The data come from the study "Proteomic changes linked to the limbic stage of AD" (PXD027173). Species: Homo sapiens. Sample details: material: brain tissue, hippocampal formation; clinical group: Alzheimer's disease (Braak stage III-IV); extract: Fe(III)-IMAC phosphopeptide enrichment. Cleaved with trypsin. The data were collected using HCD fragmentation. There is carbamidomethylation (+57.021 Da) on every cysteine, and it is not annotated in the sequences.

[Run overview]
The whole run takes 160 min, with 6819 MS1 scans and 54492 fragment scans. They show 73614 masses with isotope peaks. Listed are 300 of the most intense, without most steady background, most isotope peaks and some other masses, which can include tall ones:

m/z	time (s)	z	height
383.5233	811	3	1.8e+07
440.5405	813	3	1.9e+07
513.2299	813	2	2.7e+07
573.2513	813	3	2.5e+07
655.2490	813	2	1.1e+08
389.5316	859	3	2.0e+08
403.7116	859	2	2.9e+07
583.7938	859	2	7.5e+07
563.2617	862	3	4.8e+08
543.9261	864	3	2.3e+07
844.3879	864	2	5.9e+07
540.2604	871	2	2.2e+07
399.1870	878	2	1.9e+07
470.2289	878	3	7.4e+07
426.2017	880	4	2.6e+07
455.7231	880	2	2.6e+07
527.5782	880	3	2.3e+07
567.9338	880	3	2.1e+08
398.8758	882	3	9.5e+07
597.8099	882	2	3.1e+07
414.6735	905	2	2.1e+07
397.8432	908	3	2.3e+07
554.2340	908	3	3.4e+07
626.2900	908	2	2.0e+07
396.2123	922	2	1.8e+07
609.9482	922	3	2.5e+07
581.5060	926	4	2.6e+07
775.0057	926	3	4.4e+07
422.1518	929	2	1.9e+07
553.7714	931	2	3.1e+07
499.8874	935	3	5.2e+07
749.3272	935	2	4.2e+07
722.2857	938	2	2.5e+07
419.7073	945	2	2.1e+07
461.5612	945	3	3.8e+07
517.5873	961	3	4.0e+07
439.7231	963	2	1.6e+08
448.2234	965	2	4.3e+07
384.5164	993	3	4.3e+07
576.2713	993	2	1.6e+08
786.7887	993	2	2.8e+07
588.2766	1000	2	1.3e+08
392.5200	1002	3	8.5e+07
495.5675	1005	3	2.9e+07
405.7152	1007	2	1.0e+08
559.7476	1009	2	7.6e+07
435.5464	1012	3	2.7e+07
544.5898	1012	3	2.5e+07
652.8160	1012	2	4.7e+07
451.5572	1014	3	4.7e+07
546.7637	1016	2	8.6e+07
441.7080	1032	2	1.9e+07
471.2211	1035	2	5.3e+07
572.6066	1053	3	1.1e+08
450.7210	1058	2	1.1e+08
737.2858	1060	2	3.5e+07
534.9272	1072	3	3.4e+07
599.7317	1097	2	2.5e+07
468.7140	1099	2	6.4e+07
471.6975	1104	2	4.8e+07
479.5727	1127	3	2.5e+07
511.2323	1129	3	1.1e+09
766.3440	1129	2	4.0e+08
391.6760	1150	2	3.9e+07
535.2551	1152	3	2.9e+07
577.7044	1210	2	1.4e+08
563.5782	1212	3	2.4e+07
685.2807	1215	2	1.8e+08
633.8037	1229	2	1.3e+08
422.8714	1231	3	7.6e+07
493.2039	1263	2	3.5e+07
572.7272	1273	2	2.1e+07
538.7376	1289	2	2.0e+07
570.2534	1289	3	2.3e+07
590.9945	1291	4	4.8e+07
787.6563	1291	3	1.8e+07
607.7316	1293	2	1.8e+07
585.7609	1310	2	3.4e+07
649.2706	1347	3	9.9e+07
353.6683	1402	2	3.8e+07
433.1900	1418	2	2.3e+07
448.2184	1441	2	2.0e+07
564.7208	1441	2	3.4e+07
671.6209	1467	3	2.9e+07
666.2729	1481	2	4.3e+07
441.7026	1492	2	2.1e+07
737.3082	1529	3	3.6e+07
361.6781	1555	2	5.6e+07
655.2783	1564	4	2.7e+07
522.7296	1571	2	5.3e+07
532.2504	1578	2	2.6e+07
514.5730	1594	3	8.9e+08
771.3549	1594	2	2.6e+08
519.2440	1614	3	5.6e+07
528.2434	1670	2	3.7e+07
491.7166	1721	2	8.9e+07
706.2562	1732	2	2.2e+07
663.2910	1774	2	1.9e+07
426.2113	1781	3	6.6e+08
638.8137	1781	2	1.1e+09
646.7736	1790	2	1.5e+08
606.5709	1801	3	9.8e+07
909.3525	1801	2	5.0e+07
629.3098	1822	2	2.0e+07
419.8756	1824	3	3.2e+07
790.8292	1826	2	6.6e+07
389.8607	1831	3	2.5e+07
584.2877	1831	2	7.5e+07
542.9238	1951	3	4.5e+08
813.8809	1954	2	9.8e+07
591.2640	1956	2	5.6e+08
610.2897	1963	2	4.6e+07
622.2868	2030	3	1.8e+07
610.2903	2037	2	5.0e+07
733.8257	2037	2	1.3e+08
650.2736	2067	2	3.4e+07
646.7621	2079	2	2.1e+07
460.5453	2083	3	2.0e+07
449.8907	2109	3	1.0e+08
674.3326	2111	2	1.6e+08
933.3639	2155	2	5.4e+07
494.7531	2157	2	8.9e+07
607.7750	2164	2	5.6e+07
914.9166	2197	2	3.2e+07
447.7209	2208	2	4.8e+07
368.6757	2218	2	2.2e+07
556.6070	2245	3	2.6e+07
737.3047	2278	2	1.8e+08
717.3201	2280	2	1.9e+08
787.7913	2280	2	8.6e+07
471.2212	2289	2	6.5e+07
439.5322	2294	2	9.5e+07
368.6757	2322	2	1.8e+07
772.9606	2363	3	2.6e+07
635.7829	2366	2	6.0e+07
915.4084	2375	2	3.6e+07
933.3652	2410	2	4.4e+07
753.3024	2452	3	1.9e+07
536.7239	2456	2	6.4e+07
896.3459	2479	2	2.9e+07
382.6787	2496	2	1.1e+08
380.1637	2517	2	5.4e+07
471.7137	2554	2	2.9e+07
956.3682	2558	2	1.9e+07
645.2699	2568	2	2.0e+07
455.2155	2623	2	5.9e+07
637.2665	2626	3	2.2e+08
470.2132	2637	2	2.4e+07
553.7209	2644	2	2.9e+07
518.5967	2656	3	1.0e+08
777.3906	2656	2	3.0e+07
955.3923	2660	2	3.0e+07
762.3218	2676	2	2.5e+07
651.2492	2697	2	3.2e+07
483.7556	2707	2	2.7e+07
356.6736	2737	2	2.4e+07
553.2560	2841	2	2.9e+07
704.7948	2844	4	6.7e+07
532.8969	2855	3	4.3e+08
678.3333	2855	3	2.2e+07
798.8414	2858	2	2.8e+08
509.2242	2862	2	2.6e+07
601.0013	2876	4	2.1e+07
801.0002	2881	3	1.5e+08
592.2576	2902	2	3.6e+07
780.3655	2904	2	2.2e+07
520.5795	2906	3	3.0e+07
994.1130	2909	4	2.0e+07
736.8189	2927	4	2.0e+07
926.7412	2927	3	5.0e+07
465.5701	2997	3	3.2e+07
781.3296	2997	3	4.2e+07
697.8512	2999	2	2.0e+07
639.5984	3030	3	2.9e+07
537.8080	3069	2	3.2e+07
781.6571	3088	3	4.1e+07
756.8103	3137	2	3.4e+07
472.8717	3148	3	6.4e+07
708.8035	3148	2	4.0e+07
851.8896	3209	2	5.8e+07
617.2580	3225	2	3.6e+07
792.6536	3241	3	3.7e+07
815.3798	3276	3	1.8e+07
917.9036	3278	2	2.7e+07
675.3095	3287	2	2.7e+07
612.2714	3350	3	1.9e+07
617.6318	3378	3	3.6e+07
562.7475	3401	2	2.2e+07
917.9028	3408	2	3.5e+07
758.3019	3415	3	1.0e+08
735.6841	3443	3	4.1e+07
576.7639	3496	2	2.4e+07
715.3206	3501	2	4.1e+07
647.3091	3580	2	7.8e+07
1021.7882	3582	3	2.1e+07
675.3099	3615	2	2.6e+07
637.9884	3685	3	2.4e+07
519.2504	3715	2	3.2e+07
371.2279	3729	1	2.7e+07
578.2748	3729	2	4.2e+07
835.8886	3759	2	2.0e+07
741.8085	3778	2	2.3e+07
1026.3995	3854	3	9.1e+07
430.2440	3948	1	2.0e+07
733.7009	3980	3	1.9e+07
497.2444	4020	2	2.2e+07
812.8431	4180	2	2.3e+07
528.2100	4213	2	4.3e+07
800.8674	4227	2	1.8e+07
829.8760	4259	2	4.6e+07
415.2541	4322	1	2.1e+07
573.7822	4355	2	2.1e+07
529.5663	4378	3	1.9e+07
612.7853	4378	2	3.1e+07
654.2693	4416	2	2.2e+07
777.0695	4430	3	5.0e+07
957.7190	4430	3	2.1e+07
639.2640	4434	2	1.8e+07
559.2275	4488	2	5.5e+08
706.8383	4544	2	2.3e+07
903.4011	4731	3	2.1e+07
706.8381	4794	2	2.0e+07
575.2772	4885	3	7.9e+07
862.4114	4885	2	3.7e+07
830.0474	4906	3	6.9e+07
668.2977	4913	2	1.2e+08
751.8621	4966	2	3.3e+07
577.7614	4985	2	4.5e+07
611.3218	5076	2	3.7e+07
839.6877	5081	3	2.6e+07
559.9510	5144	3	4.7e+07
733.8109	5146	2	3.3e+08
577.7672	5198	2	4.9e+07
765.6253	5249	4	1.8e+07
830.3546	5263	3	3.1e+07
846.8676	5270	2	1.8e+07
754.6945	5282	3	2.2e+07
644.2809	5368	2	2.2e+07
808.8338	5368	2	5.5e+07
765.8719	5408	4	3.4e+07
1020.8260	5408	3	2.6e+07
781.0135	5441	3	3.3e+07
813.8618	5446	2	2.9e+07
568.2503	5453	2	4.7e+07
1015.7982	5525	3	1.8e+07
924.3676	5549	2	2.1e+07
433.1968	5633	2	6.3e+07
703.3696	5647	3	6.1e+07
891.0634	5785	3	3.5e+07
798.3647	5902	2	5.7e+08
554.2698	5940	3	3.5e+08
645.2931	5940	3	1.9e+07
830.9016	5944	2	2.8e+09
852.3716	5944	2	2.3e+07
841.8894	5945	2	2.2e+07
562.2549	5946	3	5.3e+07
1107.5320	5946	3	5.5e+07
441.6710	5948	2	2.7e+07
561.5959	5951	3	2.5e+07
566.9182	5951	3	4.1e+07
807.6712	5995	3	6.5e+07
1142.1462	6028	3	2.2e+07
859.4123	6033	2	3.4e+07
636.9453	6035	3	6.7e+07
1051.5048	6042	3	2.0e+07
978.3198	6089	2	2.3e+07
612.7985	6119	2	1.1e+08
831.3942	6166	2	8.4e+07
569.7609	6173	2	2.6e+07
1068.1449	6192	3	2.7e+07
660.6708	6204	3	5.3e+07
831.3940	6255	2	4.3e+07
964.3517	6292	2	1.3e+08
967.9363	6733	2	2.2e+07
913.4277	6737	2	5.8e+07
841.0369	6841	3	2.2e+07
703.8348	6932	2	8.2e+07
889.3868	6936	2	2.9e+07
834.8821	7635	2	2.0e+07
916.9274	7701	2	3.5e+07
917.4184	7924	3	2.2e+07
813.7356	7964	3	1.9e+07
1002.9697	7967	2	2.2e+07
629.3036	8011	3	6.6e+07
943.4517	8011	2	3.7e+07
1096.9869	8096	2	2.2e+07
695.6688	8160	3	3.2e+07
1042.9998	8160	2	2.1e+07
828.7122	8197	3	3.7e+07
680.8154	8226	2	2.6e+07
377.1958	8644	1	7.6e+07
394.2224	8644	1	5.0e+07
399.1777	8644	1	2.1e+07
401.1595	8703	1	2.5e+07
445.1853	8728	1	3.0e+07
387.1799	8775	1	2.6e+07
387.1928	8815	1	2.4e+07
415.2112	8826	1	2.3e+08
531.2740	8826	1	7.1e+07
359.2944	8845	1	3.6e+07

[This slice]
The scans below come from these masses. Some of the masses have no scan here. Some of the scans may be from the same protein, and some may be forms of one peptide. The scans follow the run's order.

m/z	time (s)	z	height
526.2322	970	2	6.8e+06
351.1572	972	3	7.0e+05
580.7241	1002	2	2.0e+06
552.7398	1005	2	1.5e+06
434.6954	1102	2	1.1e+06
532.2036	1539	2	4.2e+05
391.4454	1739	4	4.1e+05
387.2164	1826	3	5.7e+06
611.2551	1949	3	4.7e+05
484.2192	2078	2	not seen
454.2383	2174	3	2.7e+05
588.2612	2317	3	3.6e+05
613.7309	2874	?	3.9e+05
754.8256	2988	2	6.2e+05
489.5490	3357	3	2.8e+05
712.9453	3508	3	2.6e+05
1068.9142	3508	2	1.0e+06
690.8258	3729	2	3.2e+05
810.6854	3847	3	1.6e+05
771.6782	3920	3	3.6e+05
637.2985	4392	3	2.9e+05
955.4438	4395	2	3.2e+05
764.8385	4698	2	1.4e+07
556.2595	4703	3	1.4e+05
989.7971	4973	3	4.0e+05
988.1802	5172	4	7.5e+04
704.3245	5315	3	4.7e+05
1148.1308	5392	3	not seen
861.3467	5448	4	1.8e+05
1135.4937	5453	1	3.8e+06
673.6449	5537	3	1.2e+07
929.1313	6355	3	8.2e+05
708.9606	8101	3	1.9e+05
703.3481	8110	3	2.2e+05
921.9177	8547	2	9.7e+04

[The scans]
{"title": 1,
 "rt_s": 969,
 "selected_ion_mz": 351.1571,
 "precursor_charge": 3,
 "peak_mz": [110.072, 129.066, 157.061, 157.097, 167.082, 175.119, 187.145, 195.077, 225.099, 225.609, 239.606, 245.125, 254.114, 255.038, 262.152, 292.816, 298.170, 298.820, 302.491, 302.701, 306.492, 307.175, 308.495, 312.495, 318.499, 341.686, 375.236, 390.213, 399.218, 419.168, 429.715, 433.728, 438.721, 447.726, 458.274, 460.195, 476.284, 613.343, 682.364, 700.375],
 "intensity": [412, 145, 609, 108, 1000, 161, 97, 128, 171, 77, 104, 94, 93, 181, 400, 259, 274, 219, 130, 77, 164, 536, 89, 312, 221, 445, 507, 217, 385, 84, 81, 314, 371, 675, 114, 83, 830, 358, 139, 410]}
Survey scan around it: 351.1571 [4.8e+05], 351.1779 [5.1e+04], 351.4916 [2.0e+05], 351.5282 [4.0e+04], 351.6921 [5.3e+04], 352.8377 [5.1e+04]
Putative IDs:
#1 SS(+79.97)PSHTISR (confidence 90%)
#2 S(+79.97)SPSHTISR (confidence 5%)
Labelled peaks for the leading candidate: y1 175.119 | y2 262.152 | y3 375.236 | y4 476.284 | y5 613.343 | y5++ 307.175 | y6 700.375 | y7++ 399.218 | b2 255.038 | y2-NH3 245.125 | y4-H2O 458.274 | y5-H2O++ 298.170 | y6-H2O 682.364 | y6-H2O++ 341.686 | y7-H2O++ 390.213 | y8-H3PO4++ 433.728 | b2-H3PO4 157.061 | b3-H3PO4 254.114 | b5-H3PO4++ 239.606 | precursor-H3PO4+++ 318.499 | int. SH 225.099 | imm. H 110.072

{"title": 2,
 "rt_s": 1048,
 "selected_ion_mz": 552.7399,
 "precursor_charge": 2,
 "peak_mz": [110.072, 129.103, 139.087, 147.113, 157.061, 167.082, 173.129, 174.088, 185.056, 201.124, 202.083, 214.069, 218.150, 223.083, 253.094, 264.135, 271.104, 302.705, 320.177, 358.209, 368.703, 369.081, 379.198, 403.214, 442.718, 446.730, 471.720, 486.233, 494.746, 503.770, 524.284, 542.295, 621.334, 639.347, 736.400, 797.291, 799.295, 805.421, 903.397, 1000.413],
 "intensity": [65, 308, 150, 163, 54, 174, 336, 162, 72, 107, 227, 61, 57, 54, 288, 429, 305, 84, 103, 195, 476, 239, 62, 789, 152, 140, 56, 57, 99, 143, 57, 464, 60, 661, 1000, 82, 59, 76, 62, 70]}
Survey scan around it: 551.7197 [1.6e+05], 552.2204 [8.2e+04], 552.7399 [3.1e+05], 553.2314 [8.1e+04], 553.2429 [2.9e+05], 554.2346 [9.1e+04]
Putative IDs:
#1 NSS(+79.97)PPPSPNK (confidence 99%)
Labelled peaks: y1 147.113 | y3 358.209 | y5 542.295 | y6 639.347 | y6++ 320.177 | y7 736.400 | y7++ 368.703 | y8 903.397 | b2 202.083 | b3 369.081 | y1-H2O 129.103 | y5-H2O 524.284 | y6-H2O 621.334 | y8-H3PO4 805.421 | y8-H3PO4++ 403.214 | y9-H3PO4++ 446.730 | b2-NH3 185.056 | b3-H3PO4 271.104 | a2 174.088 | int. PPPS 379.198

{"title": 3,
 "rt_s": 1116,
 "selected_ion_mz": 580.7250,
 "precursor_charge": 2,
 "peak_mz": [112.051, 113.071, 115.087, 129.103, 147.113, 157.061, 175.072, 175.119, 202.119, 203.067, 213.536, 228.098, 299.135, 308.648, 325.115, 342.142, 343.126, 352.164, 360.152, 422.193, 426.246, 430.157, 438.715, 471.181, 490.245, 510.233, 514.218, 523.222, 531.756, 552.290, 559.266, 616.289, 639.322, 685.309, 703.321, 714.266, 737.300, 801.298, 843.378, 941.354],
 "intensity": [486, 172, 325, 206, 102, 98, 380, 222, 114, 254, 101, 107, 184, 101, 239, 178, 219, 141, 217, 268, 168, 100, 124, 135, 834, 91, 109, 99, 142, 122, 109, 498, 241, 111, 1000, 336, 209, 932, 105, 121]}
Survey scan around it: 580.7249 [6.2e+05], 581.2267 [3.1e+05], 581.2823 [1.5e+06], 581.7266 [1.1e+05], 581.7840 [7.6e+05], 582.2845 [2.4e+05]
Putative IDs:
#1 (-17.03)-QTFSGS(+79.97)WER (confidence 99%)
Labelled peaks: y1 175.119 | y3 490.245 | y5 714.266 | y6 801.298 | b3 360.152 | y4-H3PO4 559.266 | y5-H3PO4 616.289 | y5-H3PO4++ 308.648 | y6-H3PO4 703.321 | y6-H3PO4++ 352.164 | b3-H2O 342.142 | b3-NH3 343.126 | b4-NH3 430.157

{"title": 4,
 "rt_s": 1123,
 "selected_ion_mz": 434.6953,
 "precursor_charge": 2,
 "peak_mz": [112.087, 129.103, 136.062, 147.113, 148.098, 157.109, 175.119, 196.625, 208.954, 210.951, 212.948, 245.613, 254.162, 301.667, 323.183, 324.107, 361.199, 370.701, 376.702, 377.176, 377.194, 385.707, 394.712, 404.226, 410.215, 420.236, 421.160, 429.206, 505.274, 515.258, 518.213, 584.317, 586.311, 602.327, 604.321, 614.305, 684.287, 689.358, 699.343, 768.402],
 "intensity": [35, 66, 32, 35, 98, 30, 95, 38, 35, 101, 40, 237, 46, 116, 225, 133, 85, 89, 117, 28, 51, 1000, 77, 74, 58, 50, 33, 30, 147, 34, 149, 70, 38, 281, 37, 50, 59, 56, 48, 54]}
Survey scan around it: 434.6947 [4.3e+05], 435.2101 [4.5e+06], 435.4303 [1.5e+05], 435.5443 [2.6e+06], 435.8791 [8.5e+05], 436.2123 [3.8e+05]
Putative IDs:
#1 S(+79.97)PSVSPSK (confidence 45%)
#2 SPSVS(+79.97)PSK (confidence 25%)
#3 SPS(+79.97)VSPSK (confidence 10%)
Labelled peaks for the leading candidate: y1 147.113 | y6 604.321 | y1-H2O 129.103 | y6-H2O 586.311 | precursor-H3PO4++ 385.707

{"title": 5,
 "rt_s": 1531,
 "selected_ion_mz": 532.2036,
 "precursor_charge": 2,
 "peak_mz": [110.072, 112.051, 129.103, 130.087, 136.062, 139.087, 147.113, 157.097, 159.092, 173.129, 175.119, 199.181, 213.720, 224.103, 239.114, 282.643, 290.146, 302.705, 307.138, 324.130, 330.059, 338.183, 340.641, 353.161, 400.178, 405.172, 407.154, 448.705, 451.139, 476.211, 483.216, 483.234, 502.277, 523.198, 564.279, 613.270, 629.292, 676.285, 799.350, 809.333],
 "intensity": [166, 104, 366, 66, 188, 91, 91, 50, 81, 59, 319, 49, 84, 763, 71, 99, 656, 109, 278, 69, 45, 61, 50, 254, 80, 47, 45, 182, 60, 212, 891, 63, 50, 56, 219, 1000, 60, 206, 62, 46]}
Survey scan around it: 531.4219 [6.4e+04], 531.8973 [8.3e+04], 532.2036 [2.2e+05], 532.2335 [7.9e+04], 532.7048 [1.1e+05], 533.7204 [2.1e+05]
Putative IDs:
#1 S(+79.97)PWHADDR (confidence 99%)
Labelled peaks: y1 175.119 | y2 290.146 | y3 405.172 | y4 476.211 | y5 613.270 | y5++ 307.138 | y6 799.350 | y6++ 400.178 | y7++ 448.705 | b3 451.139 | b3-H3PO4 353.161 | b6-H3PO4 676.285 | precursor-H3PO4++ 483.216 | precursor-H2O++ 523.198 | int. HAD 324.130 | imm. H 110.072 | imm. W 159.092

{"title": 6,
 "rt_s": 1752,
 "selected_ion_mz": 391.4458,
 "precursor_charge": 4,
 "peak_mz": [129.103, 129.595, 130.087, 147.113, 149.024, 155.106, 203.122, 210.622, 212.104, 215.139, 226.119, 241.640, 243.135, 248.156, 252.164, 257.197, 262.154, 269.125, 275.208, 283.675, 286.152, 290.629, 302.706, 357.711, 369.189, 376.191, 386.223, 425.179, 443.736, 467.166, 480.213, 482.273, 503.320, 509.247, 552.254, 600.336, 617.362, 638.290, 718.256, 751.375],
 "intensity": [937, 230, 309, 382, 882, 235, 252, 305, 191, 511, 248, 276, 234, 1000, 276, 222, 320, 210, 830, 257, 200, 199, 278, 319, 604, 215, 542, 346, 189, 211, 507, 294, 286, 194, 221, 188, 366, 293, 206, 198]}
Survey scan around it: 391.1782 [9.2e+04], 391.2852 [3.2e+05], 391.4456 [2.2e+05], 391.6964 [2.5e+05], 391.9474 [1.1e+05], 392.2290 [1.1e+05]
Putative IDs:
#1 LERT(+79.97)PN(+0.98)GPNIDKK (confidence 90%)
Labelled peaks: y1 147.113 | y2 275.208 | y4 503.320 | y4++ 252.164 | y5 617.362 | y6++ 357.711 | y7++ 386.223 | y8++ 443.736 | b2 243.135 | b4++ 290.629 | b7++ 425.179 | y1-H2O 129.103 | y1-NH3 130.087 | y2-H2O 257.197 | y2-NH3++ 129.595 | y5-NH3 600.336 | b4-H3PO4 482.273 | b4-H3PO4++ 241.640 | b7-H3PO4 751.375 | b7-H3PO4++ 376.191 | a2 215.139 | int. PN 212.104 | int. GPN 269.125 | int. ER 286.152 | int. ERT(+79.97) 467.166

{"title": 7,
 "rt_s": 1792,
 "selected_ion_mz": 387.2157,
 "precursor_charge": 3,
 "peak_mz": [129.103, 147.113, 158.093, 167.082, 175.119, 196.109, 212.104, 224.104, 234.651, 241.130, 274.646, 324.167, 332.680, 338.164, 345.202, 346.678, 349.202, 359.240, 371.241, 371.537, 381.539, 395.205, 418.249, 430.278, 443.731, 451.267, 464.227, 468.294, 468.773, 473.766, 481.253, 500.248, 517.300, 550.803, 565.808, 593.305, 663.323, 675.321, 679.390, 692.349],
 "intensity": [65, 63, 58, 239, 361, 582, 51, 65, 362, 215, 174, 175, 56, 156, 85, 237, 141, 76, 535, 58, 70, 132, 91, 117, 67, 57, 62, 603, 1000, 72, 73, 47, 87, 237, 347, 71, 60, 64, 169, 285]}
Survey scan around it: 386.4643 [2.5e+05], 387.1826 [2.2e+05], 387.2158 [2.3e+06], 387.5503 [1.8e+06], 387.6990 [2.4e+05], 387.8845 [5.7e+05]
Putative IDs:
#1 GS(-18.01)PTRPNPPVR (confidence 85%)
Labelled peaks: y1 175.119 | y3 371.241 | y4 468.294 | y4++ 234.651 | y6 679.390 | y7++ 418.249 | y8++ 468.773 | y9++ 517.300 | y9+++ 345.202 | b3 224.104 | b5 481.253 | b5++ 241.130 | b7 692.349 | b7++ 346.678 | b8++ 395.205 | b9++ 443.731 | y1-NH3 158.093 | y4-NH3 451.267 | b5-NH3 464.227 | b7-NH3 675.321 | b7-NH3++ 338.164 | a3 196.109 | precursor-NH3+++ 381.539 | int. S(-18.01)P 167.082 | int. PN 212.104

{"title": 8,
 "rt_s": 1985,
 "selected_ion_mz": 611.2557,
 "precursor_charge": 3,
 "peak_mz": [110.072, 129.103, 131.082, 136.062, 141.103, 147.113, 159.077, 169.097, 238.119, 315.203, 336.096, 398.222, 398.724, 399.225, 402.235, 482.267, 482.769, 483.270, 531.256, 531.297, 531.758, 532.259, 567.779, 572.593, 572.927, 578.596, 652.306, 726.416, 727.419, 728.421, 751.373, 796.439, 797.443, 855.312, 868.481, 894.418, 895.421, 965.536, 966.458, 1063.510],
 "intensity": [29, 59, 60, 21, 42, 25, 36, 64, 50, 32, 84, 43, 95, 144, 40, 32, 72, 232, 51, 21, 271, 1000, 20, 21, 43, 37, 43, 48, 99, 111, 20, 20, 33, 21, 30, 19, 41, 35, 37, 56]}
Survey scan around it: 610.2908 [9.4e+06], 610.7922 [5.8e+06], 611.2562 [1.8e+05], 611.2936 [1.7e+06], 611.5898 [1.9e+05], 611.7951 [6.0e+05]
Putative IDs:
#1 HTENEEDKVS(+79.97)SSSFR (confidence 20%)
#2 HTENEEDKVSS(+79.97)SSFR (confidence 15%)
#3 HTENEEDKVSSSS(+79.97)FR (confidence 10%)
#4 HTENEEDKVSSS(+79.97)SFR (confidence 10%)
Labelled peaks for the leading candidate: b7 855.312 | y6-H3PO4 652.306 | y7-H3PO4 751.373 | precursor-H3PO4+++ 578.596 | imm. H 110.072

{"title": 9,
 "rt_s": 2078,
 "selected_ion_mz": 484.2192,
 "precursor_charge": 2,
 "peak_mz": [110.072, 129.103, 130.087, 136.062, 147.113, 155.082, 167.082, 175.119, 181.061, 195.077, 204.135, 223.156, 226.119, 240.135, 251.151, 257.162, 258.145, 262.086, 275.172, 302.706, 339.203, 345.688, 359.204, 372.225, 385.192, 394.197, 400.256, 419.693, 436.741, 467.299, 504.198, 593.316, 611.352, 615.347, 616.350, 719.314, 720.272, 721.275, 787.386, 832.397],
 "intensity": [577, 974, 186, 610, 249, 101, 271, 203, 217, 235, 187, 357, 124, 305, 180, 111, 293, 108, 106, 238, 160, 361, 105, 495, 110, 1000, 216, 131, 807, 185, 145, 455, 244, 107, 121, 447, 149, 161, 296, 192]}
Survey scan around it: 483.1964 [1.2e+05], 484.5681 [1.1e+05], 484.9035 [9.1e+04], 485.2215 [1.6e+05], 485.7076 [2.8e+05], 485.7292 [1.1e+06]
Putative IDs: not identified

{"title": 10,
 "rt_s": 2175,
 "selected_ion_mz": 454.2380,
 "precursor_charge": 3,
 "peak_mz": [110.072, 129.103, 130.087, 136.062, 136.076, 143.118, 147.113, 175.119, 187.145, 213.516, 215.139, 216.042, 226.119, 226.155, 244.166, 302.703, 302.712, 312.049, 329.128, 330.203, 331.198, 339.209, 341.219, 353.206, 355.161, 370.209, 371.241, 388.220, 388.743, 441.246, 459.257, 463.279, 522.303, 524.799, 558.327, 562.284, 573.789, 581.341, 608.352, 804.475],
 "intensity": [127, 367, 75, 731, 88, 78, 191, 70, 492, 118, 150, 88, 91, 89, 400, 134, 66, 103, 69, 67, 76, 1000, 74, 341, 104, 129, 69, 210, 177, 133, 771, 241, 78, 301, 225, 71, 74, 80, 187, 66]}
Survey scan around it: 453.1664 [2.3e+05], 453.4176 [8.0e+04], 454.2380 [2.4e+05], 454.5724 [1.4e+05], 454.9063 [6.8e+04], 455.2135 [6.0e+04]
Putative IDs:
#1 TIRPAS(+79.97)PVAGSPK (confidence 99%)
Labelled peaks: y1 147.113 | y2 244.166 | y3 331.198 | y4 388.220 | y5 459.257 | y6 558.327 | y11++ 573.789 | b2 215.139 | b3 371.241 | y1-H2O 129.103 | y1-NH3 130.087 | y2-H2O 226.155 | y4-H2O 370.209 | y5-H2O 441.246 | y11-H3PO4++ 524.799 | y12-H3PO4++ 581.341 | b5-NH3 522.303 | b6-H3PO4 608.352 | b7-H3PO4++ 353.206 | b8-H3PO4 804.475 | a2 187.145

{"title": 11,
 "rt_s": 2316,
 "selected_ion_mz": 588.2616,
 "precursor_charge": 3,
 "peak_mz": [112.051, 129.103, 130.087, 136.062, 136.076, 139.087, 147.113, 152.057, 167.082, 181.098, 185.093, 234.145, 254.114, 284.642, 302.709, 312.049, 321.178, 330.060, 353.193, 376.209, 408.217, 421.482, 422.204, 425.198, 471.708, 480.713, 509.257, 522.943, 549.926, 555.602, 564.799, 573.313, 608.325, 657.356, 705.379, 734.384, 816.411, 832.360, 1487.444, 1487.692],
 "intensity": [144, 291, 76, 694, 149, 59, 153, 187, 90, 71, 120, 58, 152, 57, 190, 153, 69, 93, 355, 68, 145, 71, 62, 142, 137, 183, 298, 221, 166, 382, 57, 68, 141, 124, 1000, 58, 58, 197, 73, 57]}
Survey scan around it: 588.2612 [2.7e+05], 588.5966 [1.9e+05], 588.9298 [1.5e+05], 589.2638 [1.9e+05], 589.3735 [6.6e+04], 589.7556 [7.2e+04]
Putative IDs:
#1 S(+79.97)PSVS(+79.97)PSKQPVSTSSK (confidence 60%)
#2 SPS(+79.97)VS(+79.97)PSKQPVSTSSK (confidence 40%)
Labelled peaks for the leading candidate: y1 147.113 | y2 234.145 | y3 321.178 | y5 509.257 | y6 608.325 | y7 705.379 | y7++ 353.193 | y11++ 573.313 | y1-H2O 129.103 | y1-NH3 130.087 | y8-NH3 816.411 | y8-H2O++ 408.217 | y11-NH3++ 564.799 | y13-H3PO4++ 657.356 | b2-H3PO4 167.082 | b3-H3PO4 254.114 | b8-H3PO4 832.360 | b9-H3PO4++ 480.713 | precursor-H3PO4+++ 555.602 | int. PS 185.093

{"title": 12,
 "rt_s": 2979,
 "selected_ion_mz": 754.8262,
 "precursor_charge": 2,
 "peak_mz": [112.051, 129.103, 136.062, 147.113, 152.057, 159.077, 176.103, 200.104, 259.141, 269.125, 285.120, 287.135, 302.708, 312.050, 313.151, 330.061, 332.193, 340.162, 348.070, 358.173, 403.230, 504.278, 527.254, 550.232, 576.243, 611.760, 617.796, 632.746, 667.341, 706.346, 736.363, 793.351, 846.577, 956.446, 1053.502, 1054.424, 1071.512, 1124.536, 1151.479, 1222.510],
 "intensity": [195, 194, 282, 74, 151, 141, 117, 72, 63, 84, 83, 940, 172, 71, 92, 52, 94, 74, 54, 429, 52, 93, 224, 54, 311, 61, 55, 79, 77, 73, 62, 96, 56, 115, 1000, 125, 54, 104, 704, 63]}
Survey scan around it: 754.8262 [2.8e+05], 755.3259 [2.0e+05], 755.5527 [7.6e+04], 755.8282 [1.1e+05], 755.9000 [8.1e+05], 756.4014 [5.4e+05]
Putative IDs:
#1 TGQAPGYS(+79.97)YTAANK (confidence 99%)
Labelled peaks: y1 147.113 | y3 332.193 | y4 403.230 | y5 504.278 | y6 667.341 | y9 1054.424 | y10 1151.479 | y10++ 576.243 | y11 1222.510 | y11++ 611.760 | b2 159.077 | b3 287.135 | b4 358.173 | y1-H2O 129.103 | y7-H3PO4 736.363 | y9-H3PO4 956.446 | y10-H3PO4 1053.502 | y10-H3PO4++ 527.254 | y11-H3PO4 1124.536 | b3-H2O 269.125 | b4-H2O 340.162 | a3 259.141 | int. QA 200.104

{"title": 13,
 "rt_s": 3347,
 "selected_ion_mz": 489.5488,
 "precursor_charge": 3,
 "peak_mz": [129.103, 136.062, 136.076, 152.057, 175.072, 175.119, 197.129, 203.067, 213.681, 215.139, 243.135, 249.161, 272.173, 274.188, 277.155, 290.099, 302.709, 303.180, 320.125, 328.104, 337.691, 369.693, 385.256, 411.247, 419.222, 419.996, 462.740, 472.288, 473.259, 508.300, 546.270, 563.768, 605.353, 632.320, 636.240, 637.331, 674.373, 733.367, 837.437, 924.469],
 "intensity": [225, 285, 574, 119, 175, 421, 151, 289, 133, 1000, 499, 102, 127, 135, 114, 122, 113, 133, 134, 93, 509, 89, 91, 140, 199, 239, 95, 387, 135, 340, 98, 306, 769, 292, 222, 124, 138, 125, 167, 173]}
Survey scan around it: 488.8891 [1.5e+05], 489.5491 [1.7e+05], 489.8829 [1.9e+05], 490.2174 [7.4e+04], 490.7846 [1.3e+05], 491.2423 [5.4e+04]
Putative IDs:
#1 LESDSYS(+79.97)PPHVR (confidence 99%)
Labelled peaks: y1 175.119 | y2 274.188 | y3 411.247 | y4 508.300 | y5 605.353 | y5++ 303.180 | b2 243.135 | y6-H3PO4 674.373 | y6-H3PO4++ 337.691 | y7-H3PO4 837.437 | y7-H3PO4++ 419.222 | y8-H3PO4 924.469 | y8-H3PO4++ 462.740 | y10-H3PO4++ 563.768 | a2 215.139 | int. SD-CO 175.072 | int. SD 203.067 | int. SDS 290.099 | imm. Y 136.076

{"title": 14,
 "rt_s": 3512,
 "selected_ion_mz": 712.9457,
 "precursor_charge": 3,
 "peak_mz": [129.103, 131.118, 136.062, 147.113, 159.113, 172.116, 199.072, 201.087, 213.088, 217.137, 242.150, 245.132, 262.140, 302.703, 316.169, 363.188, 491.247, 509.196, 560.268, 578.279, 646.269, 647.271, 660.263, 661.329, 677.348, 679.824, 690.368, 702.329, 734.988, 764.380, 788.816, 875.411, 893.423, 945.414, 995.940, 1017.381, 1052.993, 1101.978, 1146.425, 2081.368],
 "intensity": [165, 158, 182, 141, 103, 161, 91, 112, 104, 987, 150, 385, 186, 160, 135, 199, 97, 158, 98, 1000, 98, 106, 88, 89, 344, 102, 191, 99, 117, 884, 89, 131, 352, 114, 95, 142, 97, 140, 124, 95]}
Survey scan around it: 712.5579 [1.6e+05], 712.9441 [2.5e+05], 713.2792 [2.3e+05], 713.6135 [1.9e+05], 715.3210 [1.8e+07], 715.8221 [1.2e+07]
Putative IDs:
#1 MLAESDES(+79.97)GDEESVSQTDK (confidence 95%)
#2 MLAES(+79.97)DESGDEESVSQTDK (confidence 5%)
Labelled peaks for the leading candidate: y1 147.113 | y2 262.140 | y3 363.188 | y4 491.247 | y5 578.279 | y6 677.348 | y7 764.380 | y8 893.423 | b2 245.132 | b3 316.169 | b6 647.271 | y1-H2O 129.103 | y5-H2O 560.268 | y8-H2O 875.411 | b10-H3PO4 1017.381 | b11-H3PO4 1146.425 | a2 217.137 | int. AE 201.087

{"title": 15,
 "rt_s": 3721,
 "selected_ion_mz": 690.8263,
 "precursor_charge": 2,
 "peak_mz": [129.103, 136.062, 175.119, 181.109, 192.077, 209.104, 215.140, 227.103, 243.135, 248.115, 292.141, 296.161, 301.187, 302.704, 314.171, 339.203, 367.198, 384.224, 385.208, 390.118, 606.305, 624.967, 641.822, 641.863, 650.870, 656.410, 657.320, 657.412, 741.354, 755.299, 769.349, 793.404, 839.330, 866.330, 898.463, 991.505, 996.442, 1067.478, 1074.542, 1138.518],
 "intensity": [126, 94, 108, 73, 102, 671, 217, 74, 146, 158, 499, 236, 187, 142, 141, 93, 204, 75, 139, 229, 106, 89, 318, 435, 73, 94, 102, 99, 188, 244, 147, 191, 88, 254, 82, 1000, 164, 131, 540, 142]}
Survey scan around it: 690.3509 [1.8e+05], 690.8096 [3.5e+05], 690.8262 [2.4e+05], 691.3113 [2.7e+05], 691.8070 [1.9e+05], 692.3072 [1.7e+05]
Putative IDs:
#1 ELAALQGSET(+79.97)PGK (confidence 90%)
#2 ELAALQGS(+79.97)ETPGK (confidence 10%)
Labelled peaks for the leading candidate: y3 301.187 | y7 755.299 | y9 996.442 | y10 1067.478 | y11 1138.518 | b2 243.135 | b3 314.171 | b4 385.208 | y1-H2O 129.103 | y4-H3PO4 384.224 | y7-H3PO4 657.320 | y8-NH3 866.330 | y9-H3PO4 898.463 | b3-H2O 296.161 | b4-H2O 367.198 | a2 215.140

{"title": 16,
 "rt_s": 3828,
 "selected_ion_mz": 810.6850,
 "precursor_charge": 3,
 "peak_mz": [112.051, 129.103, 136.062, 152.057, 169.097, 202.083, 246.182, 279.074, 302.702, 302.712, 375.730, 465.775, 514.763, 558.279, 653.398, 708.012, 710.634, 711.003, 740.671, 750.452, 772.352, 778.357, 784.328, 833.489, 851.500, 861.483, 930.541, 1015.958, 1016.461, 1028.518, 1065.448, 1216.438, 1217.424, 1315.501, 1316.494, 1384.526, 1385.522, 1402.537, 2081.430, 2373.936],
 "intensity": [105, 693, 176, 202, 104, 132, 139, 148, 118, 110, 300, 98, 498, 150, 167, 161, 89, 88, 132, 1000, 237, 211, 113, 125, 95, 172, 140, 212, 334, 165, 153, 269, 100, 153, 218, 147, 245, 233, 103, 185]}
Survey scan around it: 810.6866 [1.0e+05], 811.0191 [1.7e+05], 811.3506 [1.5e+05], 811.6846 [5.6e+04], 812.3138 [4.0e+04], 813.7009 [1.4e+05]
Putative IDs:
#1 SNSQSDSHDEEVSPT(+79.97)PPNPVVK (confidence 90%)
Labelled peaks: y2 246.182 | y6 653.398 | y7 750.452 | y7++ 375.730 | y9 1028.518 | y9++ 514.763 | y10++ 558.279 | b2 202.083 | b11 1216.438 | b12 1315.501 | b13 1402.537 | y1-H2O 129.103 | y8-H3PO4 833.489 | y9-H3PO4 930.541 | y9-H3PO4++ 465.775 | b13-H2O 1384.526 | b13-NH3 1385.522 | int. PT(+79.97) 279.074 | b12 iso1 1316.494

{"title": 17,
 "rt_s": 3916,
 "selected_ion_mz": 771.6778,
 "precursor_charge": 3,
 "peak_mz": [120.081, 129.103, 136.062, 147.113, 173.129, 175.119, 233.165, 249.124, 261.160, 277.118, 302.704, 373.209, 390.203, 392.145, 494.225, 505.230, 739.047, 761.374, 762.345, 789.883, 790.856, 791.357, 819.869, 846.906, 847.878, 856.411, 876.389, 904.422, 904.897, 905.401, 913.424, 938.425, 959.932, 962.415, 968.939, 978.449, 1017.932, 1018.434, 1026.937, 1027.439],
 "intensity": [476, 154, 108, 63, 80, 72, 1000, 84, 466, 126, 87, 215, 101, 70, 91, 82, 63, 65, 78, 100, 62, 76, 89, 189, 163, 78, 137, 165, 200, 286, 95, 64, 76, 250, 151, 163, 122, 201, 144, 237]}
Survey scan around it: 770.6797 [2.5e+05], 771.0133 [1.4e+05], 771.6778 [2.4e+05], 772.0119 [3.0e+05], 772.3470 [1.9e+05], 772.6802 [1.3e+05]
Putative IDs:
#1 LFEDGGGGGGGSGGGGRPTLSS(+79.97)PEK (confidence 65%)
#2 LFEDGGGGGGGSGGGGRPTLS(+79.97)SPEK (confidence 15%)
#3 LFEDGGGGGGGSGGGGRPT(+79.97)LSSPEK (confidence 5%)
Labelled peaks for the leading candidate: y1 147.113 | y3 373.209 | y8 938.425 | y16++ 762.345 | y17++ 790.856 | y19++ 847.878 | y20++ 876.389 | y21++ 904.897 | y22++ 962.415 | y23++ 1026.937 | b2 261.160 | b3 390.203 | b4 505.230 | y1-H2O 129.103 | y22-H3PO4++ 913.424 | y23-H2O++ 1017.932 | a2 233.165 | int. FE-CO 249.124 | int. FE 277.118 | int. FED 392.145 | imm. F 120.081 | y17++ iso1 791.357 | y21++ iso1 905.401 | y23-H2O++ iso1 1018.434 | y23++ iso1 1027.439

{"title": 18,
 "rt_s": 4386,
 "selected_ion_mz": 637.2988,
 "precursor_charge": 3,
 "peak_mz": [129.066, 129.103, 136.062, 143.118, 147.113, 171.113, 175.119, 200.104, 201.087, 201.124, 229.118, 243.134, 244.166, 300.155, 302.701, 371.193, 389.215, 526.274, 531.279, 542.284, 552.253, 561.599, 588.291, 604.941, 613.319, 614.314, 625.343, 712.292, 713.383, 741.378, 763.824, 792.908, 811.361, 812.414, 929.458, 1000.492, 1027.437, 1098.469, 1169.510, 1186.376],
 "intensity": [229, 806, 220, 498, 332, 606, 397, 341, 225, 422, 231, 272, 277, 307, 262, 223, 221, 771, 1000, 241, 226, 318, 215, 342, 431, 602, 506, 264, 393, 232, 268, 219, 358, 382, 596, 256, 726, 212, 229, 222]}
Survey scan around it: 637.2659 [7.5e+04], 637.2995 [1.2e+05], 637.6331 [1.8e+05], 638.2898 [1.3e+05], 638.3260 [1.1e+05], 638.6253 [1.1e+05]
Putative IDs:
#1 VAELEAQAASEVT(+79.97)PTGEK (confidence 98%)
Labelled peaks: y1 147.113 | y5 531.279 | y6 712.292 | y7 811.361 | y9 1027.437 | y10 1098.469 | y11 1169.510 | b2 171.113 | b3 300.155 | b5 542.284 | b6 613.319 | b7 741.378 | b8 812.414 | y1-H2O 129.103 | y6-H3PO4 614.314 | y7-H3PO4 713.383 | y9-H3PO4 929.458 | y10-H3PO4 1000.492 | a2 143.118 | int. AQ 200.104 | int. AE 201.087 | int. EV-CO 201.124 | int. EV 229.118 | int. EL 243.134

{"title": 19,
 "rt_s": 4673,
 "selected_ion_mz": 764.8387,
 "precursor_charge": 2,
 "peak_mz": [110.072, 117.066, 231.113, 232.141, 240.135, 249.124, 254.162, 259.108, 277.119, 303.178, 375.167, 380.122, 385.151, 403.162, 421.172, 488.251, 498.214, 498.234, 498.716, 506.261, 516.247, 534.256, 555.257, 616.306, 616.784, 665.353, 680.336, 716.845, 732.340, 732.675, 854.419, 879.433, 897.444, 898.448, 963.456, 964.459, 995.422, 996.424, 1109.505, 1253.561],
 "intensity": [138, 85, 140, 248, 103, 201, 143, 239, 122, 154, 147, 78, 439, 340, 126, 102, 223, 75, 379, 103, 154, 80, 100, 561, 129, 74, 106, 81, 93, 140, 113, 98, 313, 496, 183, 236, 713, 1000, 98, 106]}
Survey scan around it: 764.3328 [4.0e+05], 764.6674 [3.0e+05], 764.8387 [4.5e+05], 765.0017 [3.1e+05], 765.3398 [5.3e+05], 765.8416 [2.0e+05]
Putative IDs:
#1 EFGSLPTT(+79.97)PSEQR (confidence 70%)
#2 EFGSLPT(+79.97)TPSEQR (confidence 20%)
Labelled peaks for the leading candidate: y2 303.178 | y5 616.306 | y8 995.422 | y8++ 498.214 | b2 277.119 | b4 421.172 | b5 534.256 | y8-H3PO4 897.444 | b2-H2O 259.108 | b4-H2O 403.162 | b5-H2O 516.247 | a2 249.124 | a5 506.261 | int. PTT(+79.97) 380.122

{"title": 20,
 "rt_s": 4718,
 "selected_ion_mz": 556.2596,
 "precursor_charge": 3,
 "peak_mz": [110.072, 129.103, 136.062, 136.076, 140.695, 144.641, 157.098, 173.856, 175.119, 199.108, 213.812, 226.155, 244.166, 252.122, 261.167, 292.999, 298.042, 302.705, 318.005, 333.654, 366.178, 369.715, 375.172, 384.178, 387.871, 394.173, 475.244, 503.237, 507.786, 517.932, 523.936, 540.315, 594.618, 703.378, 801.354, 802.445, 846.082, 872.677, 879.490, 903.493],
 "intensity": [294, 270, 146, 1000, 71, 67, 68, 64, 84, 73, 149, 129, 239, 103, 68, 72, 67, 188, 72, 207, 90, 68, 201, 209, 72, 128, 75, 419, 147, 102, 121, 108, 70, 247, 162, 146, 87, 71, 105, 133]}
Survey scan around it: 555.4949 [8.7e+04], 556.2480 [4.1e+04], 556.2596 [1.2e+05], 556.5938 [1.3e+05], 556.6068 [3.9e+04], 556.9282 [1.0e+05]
Putative IDs:
#1 HLDHYTVYNLS(+79.97)PK (confidence 99%)
Labelled peaks: y2 244.166 | y6 801.354 | b3 366.178 | b4 503.237 | b4++ 252.122 | b5++ 333.654 | b6++ 384.178 | y1-H2O 129.103 | y2-H2O 226.155 | y3-H3PO4++ 157.098 | y5-H3PO4 540.315 | y6-H3PO4 703.378 | y7-H3PO4 802.445 | y8-H3PO4 903.493 | b6-H2O++ 375.172 | a4 475.244 | imm. H 110.072 | imm. Y 136.076

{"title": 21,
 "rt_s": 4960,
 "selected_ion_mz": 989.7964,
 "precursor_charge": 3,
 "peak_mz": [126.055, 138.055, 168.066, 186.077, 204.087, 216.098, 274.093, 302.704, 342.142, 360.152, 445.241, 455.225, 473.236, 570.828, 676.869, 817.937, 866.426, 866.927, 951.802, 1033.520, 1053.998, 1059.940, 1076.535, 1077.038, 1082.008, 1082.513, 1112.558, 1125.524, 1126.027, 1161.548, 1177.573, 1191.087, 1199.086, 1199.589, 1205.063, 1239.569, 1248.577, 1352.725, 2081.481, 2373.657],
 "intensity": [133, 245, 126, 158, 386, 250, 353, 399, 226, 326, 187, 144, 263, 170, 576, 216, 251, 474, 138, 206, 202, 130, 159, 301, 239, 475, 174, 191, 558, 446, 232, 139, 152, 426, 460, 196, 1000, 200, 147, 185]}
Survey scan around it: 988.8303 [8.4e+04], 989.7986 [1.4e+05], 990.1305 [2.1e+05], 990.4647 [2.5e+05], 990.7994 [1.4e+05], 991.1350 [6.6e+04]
Putative IDs:
#1 TNSGISSASGGSTEPTT(+79.97)PDSERPAQALLR (confidence 75%)
#2 TNSGISSASGGSTEPT(+79.97)TPDSERPAQALLR (confidence 15%)
Labelled peaks for the leading candidate: y10++ 570.828 | y12 1352.725 | y12++ 676.869 | y15++ 866.426 | y20++ 1082.008 | y21++ 1125.524 | b2 216.098 | b4 360.152 | b5 473.236 | y21-H3PO4++ 1076.535 | y24-H3PO4++ 1199.086 | y24-NH3++ 1239.569 | b4-H2O 342.142 | b5-H2O 455.225 | a5 445.241 | y15++ iso1 866.927 | y21-H3PO4++ iso1 1077.038 | y20++ iso1 1082.513 | y24-H3PO4++ iso1 1199.589

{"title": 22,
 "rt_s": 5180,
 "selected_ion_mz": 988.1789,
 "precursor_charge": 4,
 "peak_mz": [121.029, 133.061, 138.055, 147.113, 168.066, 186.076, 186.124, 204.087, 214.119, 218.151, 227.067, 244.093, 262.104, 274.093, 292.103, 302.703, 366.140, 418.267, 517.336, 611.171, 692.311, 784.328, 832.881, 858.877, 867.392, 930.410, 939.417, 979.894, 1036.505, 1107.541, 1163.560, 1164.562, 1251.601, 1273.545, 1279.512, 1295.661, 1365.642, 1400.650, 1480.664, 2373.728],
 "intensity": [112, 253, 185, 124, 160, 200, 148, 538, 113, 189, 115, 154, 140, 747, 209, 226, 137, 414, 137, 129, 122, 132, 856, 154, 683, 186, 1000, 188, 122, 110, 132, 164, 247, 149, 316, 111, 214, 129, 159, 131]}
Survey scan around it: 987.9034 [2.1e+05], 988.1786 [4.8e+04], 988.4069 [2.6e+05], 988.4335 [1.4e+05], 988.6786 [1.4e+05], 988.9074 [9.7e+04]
Putative IDs:
#1 NVQQDNSEAGTQPQVQTDAQQTSQSPPS(+79.97)PELTSEEN (confidence 45%)
#2 NVQQDNSEAGTQPQVQTDAQQTSQSPPSPELTS(+79.97)EEN (confidence 5%)
Labelled peaks for the leading candidate: y1 133.061 | y2 262.104 | y6 692.311 | y11 1279.512 | b2 214.119 | y2-H2O 244.093 | a2 186.124

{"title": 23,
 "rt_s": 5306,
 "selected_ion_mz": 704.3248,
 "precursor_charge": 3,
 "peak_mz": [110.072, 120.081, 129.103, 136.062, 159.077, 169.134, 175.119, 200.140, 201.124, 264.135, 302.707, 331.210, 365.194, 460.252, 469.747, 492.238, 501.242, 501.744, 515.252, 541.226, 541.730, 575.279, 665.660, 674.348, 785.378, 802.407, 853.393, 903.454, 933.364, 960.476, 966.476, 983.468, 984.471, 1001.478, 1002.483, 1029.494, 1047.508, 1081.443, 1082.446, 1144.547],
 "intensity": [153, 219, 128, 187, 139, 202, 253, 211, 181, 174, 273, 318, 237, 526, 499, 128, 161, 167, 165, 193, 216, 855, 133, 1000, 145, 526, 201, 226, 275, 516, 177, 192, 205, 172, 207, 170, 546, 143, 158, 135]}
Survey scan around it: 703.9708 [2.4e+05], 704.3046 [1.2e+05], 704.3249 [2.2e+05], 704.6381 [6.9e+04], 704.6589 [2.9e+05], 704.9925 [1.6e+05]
Putative IDs:
#1 NLHQS(+79.97)GFSLSGTQVDEGVR (confidence 90%)
#2 NLHQSGFS(+79.97)LSGTQVDEGVR (confidence 5%)
Labelled peaks for the leading candidate: y1 175.119 | y3 331.210 | y4 460.252 | y5 575.279 | y6 674.348 | y7 802.407 | y8 903.454 | y9 960.476 | y10 1047.508 | b3 365.194 | y7-NH3 785.378 | y10-H2O 1029.494 | y10-H2O++ 515.252 | b8-H3PO4 853.393 | b8-H2O 933.364 | b9-H3PO4 966.476 | a2 200.140 | int. GT 159.077 | int. SL 201.124 | imm. H 110.072 | imm. F 120.081

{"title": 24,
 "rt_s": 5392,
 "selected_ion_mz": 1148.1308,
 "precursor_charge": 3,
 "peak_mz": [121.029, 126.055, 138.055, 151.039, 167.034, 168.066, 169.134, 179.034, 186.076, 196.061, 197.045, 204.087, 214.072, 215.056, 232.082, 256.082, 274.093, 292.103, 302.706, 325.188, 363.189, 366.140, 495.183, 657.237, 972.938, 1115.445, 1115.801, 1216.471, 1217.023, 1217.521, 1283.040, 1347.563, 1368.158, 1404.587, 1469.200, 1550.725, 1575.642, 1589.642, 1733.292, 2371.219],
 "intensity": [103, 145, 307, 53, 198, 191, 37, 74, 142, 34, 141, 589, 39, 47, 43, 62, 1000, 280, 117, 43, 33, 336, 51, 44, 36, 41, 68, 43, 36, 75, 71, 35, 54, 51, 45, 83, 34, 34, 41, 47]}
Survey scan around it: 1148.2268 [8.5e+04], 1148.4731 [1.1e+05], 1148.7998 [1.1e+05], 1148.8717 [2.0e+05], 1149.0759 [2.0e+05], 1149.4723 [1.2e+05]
Putative IDs:
#1 VPT(+79.97)EENEMSSEADMECLNQRPPENPDTDK (confidence 35%)
#2 VPTEENEMSS(+79.97)EADMECLNQRPPENPDTDK (confidence 10%)
#3 VPTEENEMS(+79.97)SEADMECLNQRPPENPDTDK (confidence 10%)
Labelled peaks for the leading candidate: y3 363.189 | y21++ 1217.023 | a2 169.134 | y21++ iso1 1217.521

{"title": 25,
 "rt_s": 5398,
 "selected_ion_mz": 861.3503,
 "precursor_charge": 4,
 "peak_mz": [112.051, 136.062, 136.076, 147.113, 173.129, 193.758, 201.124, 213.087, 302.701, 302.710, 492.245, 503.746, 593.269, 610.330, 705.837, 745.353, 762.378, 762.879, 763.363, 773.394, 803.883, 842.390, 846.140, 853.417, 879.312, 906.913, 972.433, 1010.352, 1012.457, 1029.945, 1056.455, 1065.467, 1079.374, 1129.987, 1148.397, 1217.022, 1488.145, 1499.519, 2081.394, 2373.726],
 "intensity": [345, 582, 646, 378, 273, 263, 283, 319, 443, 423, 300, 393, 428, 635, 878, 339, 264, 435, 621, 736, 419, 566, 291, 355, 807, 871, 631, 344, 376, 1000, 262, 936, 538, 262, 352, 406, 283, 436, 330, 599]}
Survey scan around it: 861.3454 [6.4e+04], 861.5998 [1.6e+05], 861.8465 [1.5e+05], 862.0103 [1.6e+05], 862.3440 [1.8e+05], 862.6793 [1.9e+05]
Putative IDs:
#1 VPT(+79.97)EENEMSSEADMECLNQRPPENPDTDK (confidence 85%)
Labelled peaks: y1 147.113 | y9 1012.457 | y12++ 705.837 | y13++ 762.378 | y14++ 842.390 | y15++ 906.913 | y16++ 972.433 | y17++ 1029.945 | y18++ 1065.467 | y19++ 1129.987 | y21++ 1217.022 | b7 879.312 | b8 1010.352 | b13 1499.519 | y18-H2O++ 1056.455 | b9-H2O 1079.374 | int. PD 213.087 | y13++ iso1 762.879

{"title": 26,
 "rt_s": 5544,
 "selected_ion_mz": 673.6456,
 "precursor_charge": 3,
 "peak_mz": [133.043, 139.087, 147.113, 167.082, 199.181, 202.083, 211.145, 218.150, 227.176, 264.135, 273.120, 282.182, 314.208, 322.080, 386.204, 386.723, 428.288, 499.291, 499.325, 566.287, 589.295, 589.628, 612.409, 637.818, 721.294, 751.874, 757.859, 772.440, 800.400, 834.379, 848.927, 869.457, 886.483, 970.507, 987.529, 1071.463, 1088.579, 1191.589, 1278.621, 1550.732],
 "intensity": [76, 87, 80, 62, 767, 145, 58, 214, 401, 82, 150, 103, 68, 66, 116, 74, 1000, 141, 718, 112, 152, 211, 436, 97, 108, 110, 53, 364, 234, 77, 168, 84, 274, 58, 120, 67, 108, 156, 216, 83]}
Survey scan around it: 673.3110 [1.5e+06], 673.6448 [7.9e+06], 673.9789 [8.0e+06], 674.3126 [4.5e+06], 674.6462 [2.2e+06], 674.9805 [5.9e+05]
Putative IDs: no reliable match

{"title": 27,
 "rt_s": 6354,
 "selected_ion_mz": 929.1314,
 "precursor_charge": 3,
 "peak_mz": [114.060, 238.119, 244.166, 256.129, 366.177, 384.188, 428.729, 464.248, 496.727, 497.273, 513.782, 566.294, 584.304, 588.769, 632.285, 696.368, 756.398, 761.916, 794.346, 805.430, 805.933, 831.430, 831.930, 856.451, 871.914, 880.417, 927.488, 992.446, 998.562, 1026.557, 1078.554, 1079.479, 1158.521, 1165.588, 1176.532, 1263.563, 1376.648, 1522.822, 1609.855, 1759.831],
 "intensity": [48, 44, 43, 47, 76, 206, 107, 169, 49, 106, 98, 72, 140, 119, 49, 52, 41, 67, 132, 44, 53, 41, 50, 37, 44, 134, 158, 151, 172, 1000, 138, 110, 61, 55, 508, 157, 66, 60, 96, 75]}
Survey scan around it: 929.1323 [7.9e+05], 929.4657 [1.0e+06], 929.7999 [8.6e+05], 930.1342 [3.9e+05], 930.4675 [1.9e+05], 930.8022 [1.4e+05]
Putative IDs: not identified

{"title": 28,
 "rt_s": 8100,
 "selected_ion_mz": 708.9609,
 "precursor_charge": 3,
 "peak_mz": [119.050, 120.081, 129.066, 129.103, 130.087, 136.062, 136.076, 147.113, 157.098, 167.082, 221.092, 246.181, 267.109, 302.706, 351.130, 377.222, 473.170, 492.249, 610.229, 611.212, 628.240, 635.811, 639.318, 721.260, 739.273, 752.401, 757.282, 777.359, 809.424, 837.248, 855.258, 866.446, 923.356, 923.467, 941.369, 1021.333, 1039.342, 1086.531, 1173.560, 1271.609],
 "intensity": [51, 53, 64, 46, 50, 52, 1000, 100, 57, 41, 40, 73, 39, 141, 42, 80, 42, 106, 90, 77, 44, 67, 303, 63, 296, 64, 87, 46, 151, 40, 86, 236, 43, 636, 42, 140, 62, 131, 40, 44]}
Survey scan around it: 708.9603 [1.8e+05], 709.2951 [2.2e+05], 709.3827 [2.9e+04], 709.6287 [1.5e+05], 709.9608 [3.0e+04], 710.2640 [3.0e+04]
Putative IDs:
#1 GASS(+79.97)PDMEPSYGGGLFDMVK (confidence 80%)
#2 GAS(+79.97)SPDMEPSYGGGLFDMVK (confidence 15%)
Labelled peaks for the leading candidate: y1 147.113 | y2 246.181 | y3 377.222 | y4 492.249 | y5 639.318 | y6 752.401 | y7 809.424 | y8 866.446 | y9 923.467 | y10 1086.531 | y11 1173.560 | y12++ 635.811 | b2 129.066 | b8 855.258 | b10 1039.342 | y1-H2O 129.103 | y1-NH3 130.087 | b7-H3PO4 628.240 | b8-H3PO4 757.282 | b8-H2O 837.248 | b10-H3PO4 941.369 | b10-H2O 1021.333 | int. YG 221.092 | int. PDME 473.170 | imm. F 120.081 | imm. Y 136.076

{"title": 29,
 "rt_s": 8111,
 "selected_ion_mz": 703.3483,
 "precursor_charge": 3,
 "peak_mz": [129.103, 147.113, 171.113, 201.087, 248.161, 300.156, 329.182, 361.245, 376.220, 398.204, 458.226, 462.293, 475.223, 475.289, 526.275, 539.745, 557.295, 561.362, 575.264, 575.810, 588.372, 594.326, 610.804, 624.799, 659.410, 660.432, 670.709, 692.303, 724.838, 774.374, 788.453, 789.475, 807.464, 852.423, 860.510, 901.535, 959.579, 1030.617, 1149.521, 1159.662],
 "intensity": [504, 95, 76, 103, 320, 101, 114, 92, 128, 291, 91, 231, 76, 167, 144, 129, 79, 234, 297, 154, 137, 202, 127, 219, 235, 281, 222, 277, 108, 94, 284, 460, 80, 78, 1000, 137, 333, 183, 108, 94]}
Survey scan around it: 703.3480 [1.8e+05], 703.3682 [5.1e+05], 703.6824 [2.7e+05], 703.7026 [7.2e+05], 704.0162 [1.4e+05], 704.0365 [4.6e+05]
Putative IDs:
#1 EGLGQGQS(+79.97)LEQLEALVQTK (confidence 99%)
Labelled peaks: y1 147.113 | y2 248.161 | y3 376.220 | y4 475.289 | y5 588.372 | y6 659.410 | y7 788.453 | y8 901.535 | b3 300.156 | y1-H2O 129.103 | b9-H3PO4 852.423 | int. VQT 329.182

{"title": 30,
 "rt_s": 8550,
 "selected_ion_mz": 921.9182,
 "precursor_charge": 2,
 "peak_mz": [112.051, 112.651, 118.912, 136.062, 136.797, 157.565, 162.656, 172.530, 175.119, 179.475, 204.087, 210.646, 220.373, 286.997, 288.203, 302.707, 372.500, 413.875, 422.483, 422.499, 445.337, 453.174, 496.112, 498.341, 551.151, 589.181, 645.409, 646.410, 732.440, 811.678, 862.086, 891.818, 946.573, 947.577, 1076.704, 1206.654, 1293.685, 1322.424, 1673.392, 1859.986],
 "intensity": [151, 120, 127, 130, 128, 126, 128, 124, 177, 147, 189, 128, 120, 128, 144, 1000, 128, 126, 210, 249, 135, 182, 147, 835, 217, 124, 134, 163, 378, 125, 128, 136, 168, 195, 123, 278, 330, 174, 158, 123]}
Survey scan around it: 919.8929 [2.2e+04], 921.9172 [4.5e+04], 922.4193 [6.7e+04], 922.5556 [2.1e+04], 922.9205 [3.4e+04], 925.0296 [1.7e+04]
Putative IDs:
#1 (-17.03)-QGSNT(+79.97)SGSDTLSFPLLR (confidence 60%)
#2 (-17.03)-QGS(+79.97)NTSGSDTLSFPLLR (confidence 15%)
#3 (-17.03)-QGSNTS(+79.97)GSDTLSFPLLR (confidence 5%)
#4 (-17.03)-QGSNTSGS(+79.97)DTLSFPLLR (confidence 5%)
Labelled peaks for the leading candidate: y1 175.119 | y2 288.203 | y4 498.341 | y5 645.409 | y6 732.440 | y8 946.573 | b5 551.151 | b5-H3PO4 453.174 | y8 iso1 947.577

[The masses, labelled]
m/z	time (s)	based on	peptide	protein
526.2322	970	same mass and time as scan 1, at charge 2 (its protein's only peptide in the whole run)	SS(+79.97)PSHTISR (site uncertain)	DTNA (rests on one peptide)
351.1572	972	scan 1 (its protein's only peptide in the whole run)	SS(+79.97)PSHTISR (site uncertain)	DTNA (rests on one peptide)
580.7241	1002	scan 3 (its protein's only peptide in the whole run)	(-17.03)-QTFSGS(+79.97)WER	CCM2L (rests on one peptide)
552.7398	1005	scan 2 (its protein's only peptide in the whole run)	NSS(+79.97)PPPSPNK	ATP2B1 (rests on one peptide)
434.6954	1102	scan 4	S(+79.97)PSVSPSK (site uncertain)	VPS50
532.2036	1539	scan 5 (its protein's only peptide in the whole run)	S(+79.97)PWHADDR	DENND6B (rests on one peptide)
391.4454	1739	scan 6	LERT(+79.97)PN(+0.98)GPNIDKK	HSPH1
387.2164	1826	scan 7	GS(-18.01)PTRPNPPVR	DPYSL3
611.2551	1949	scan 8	HTENEEDKVS(+79.97)SSSFR (only a guess)	COASY, if the peptide is right
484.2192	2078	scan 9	unlabelled	-
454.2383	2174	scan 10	TIRPAS(+79.97)PVAGSPK	COASY
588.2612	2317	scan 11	S(+79.97)PSVS(+79.97)PSKQPVSTSSK (site uncertain)	VPS50
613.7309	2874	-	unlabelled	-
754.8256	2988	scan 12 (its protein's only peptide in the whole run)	TGQAPGYS(+79.97)YTAANK	CYCS (rests on one peptide)
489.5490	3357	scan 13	LESDSYS(+79.97)PPHVR	RALGAPB
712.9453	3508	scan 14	MLAESDES(+79.97)GDEESVSQTDK (site uncertain)	OSBP
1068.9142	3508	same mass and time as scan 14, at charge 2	MLAESDES(+79.97)GDEESVSQTDK (site uncertain)	OSBP
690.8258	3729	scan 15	ELAALQGSET(+79.97)PGK (site uncertain)	CHRM1
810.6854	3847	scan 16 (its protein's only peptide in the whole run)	SNSQSDSHDEEVSPT(+79.97)PPNPVVK	PRKAR1B (rests on one peptide)
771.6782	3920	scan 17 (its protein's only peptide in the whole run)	LFEDGGGGGGGSGGGGRPTLSS(+79.97)PEK (site uncertain)	SLITRK3 (rests on one peptide)
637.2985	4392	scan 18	VAELEAQAASEVT(+79.97)PTGEK	HOMER3
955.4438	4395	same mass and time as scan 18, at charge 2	VAELEAQAASEVT(+79.97)PTGEK	HOMER3
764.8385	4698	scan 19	EFGSLPTT(+79.97)PSEQR (site uncertain)	STX7
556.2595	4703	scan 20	HLDHYTVYNLS(+79.97)PK	DNAJC6
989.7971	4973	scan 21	TNSGISSASGGSTEPTT(+79.97)PDSERPAQALLR (site uncertain)	RALGAPB
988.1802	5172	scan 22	NVQQDNSEAGTQPQVQTDAQQTSQSPPS(+79.97)PELTSEEN (only a guess)	HSPH1, if the peptide is right
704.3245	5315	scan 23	NLHQS(+79.97)GFSLSGTQVDEGVR (site uncertain)	DPYSL3
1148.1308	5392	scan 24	VPT(+79.97)EENEMSSEADMECLNQRPPENPDTDK (only a guess)	HSPH1, if the peptide is right
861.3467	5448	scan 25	VPT(+79.97)EENEMSSEADMECLNQRPPENPDTDK	HSPH1
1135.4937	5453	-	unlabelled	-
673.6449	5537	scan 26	unlabelled	-
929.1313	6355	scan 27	unlabelled	-
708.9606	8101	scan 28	GASS(+79.97)PDMEPSYGGGLFDMVK (site uncertain)	DNAJC6
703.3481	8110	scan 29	EGLGQGQS(+79.97)LEQLEALVQTK	HOMER3
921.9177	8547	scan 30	(-17.03)-QGSNT(+79.97)SGSDTLSFPLLR (site uncertain)	ANKIB1

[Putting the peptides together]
- Scans 4 and 11: 2 peptides of Syndetin (VPS50, Q96JG6). These scans cover residues 494-509 of its 964 residues.
- Scans 6 and 25: 2 peptides of Heat shock protein 105 kDa (HSPH1, Q92598). These scans cover residues 501-529 and 812-824 of its 858 residues. Scans 22 and 24 may belong here too.
- Scans 7 and 23: 2 peptides of Dihydropyrimidinase-related protein 3 (DPYSL3, Q14195). These scans cover residues 521-550 of its 570 residues.
- Scans 13 and 21: 2 peptides of Ral GTPase-activating protein subunit beta (RALGAPB, Q86X10). These scans cover residues 718-746 and 1447-1458 of its 1494 residues.
- Scans 18 and 29: 2 peptides of Homer protein homolog 3 (HOMER3, Q9NSC5). These scans cover residues 231-267 of its 361 residues.
- Scans 20 and 28: 2 peptides of Auxilin (DNAJC6, O75061). These scans cover residues 8-27 and 102-114 of its 913 residues.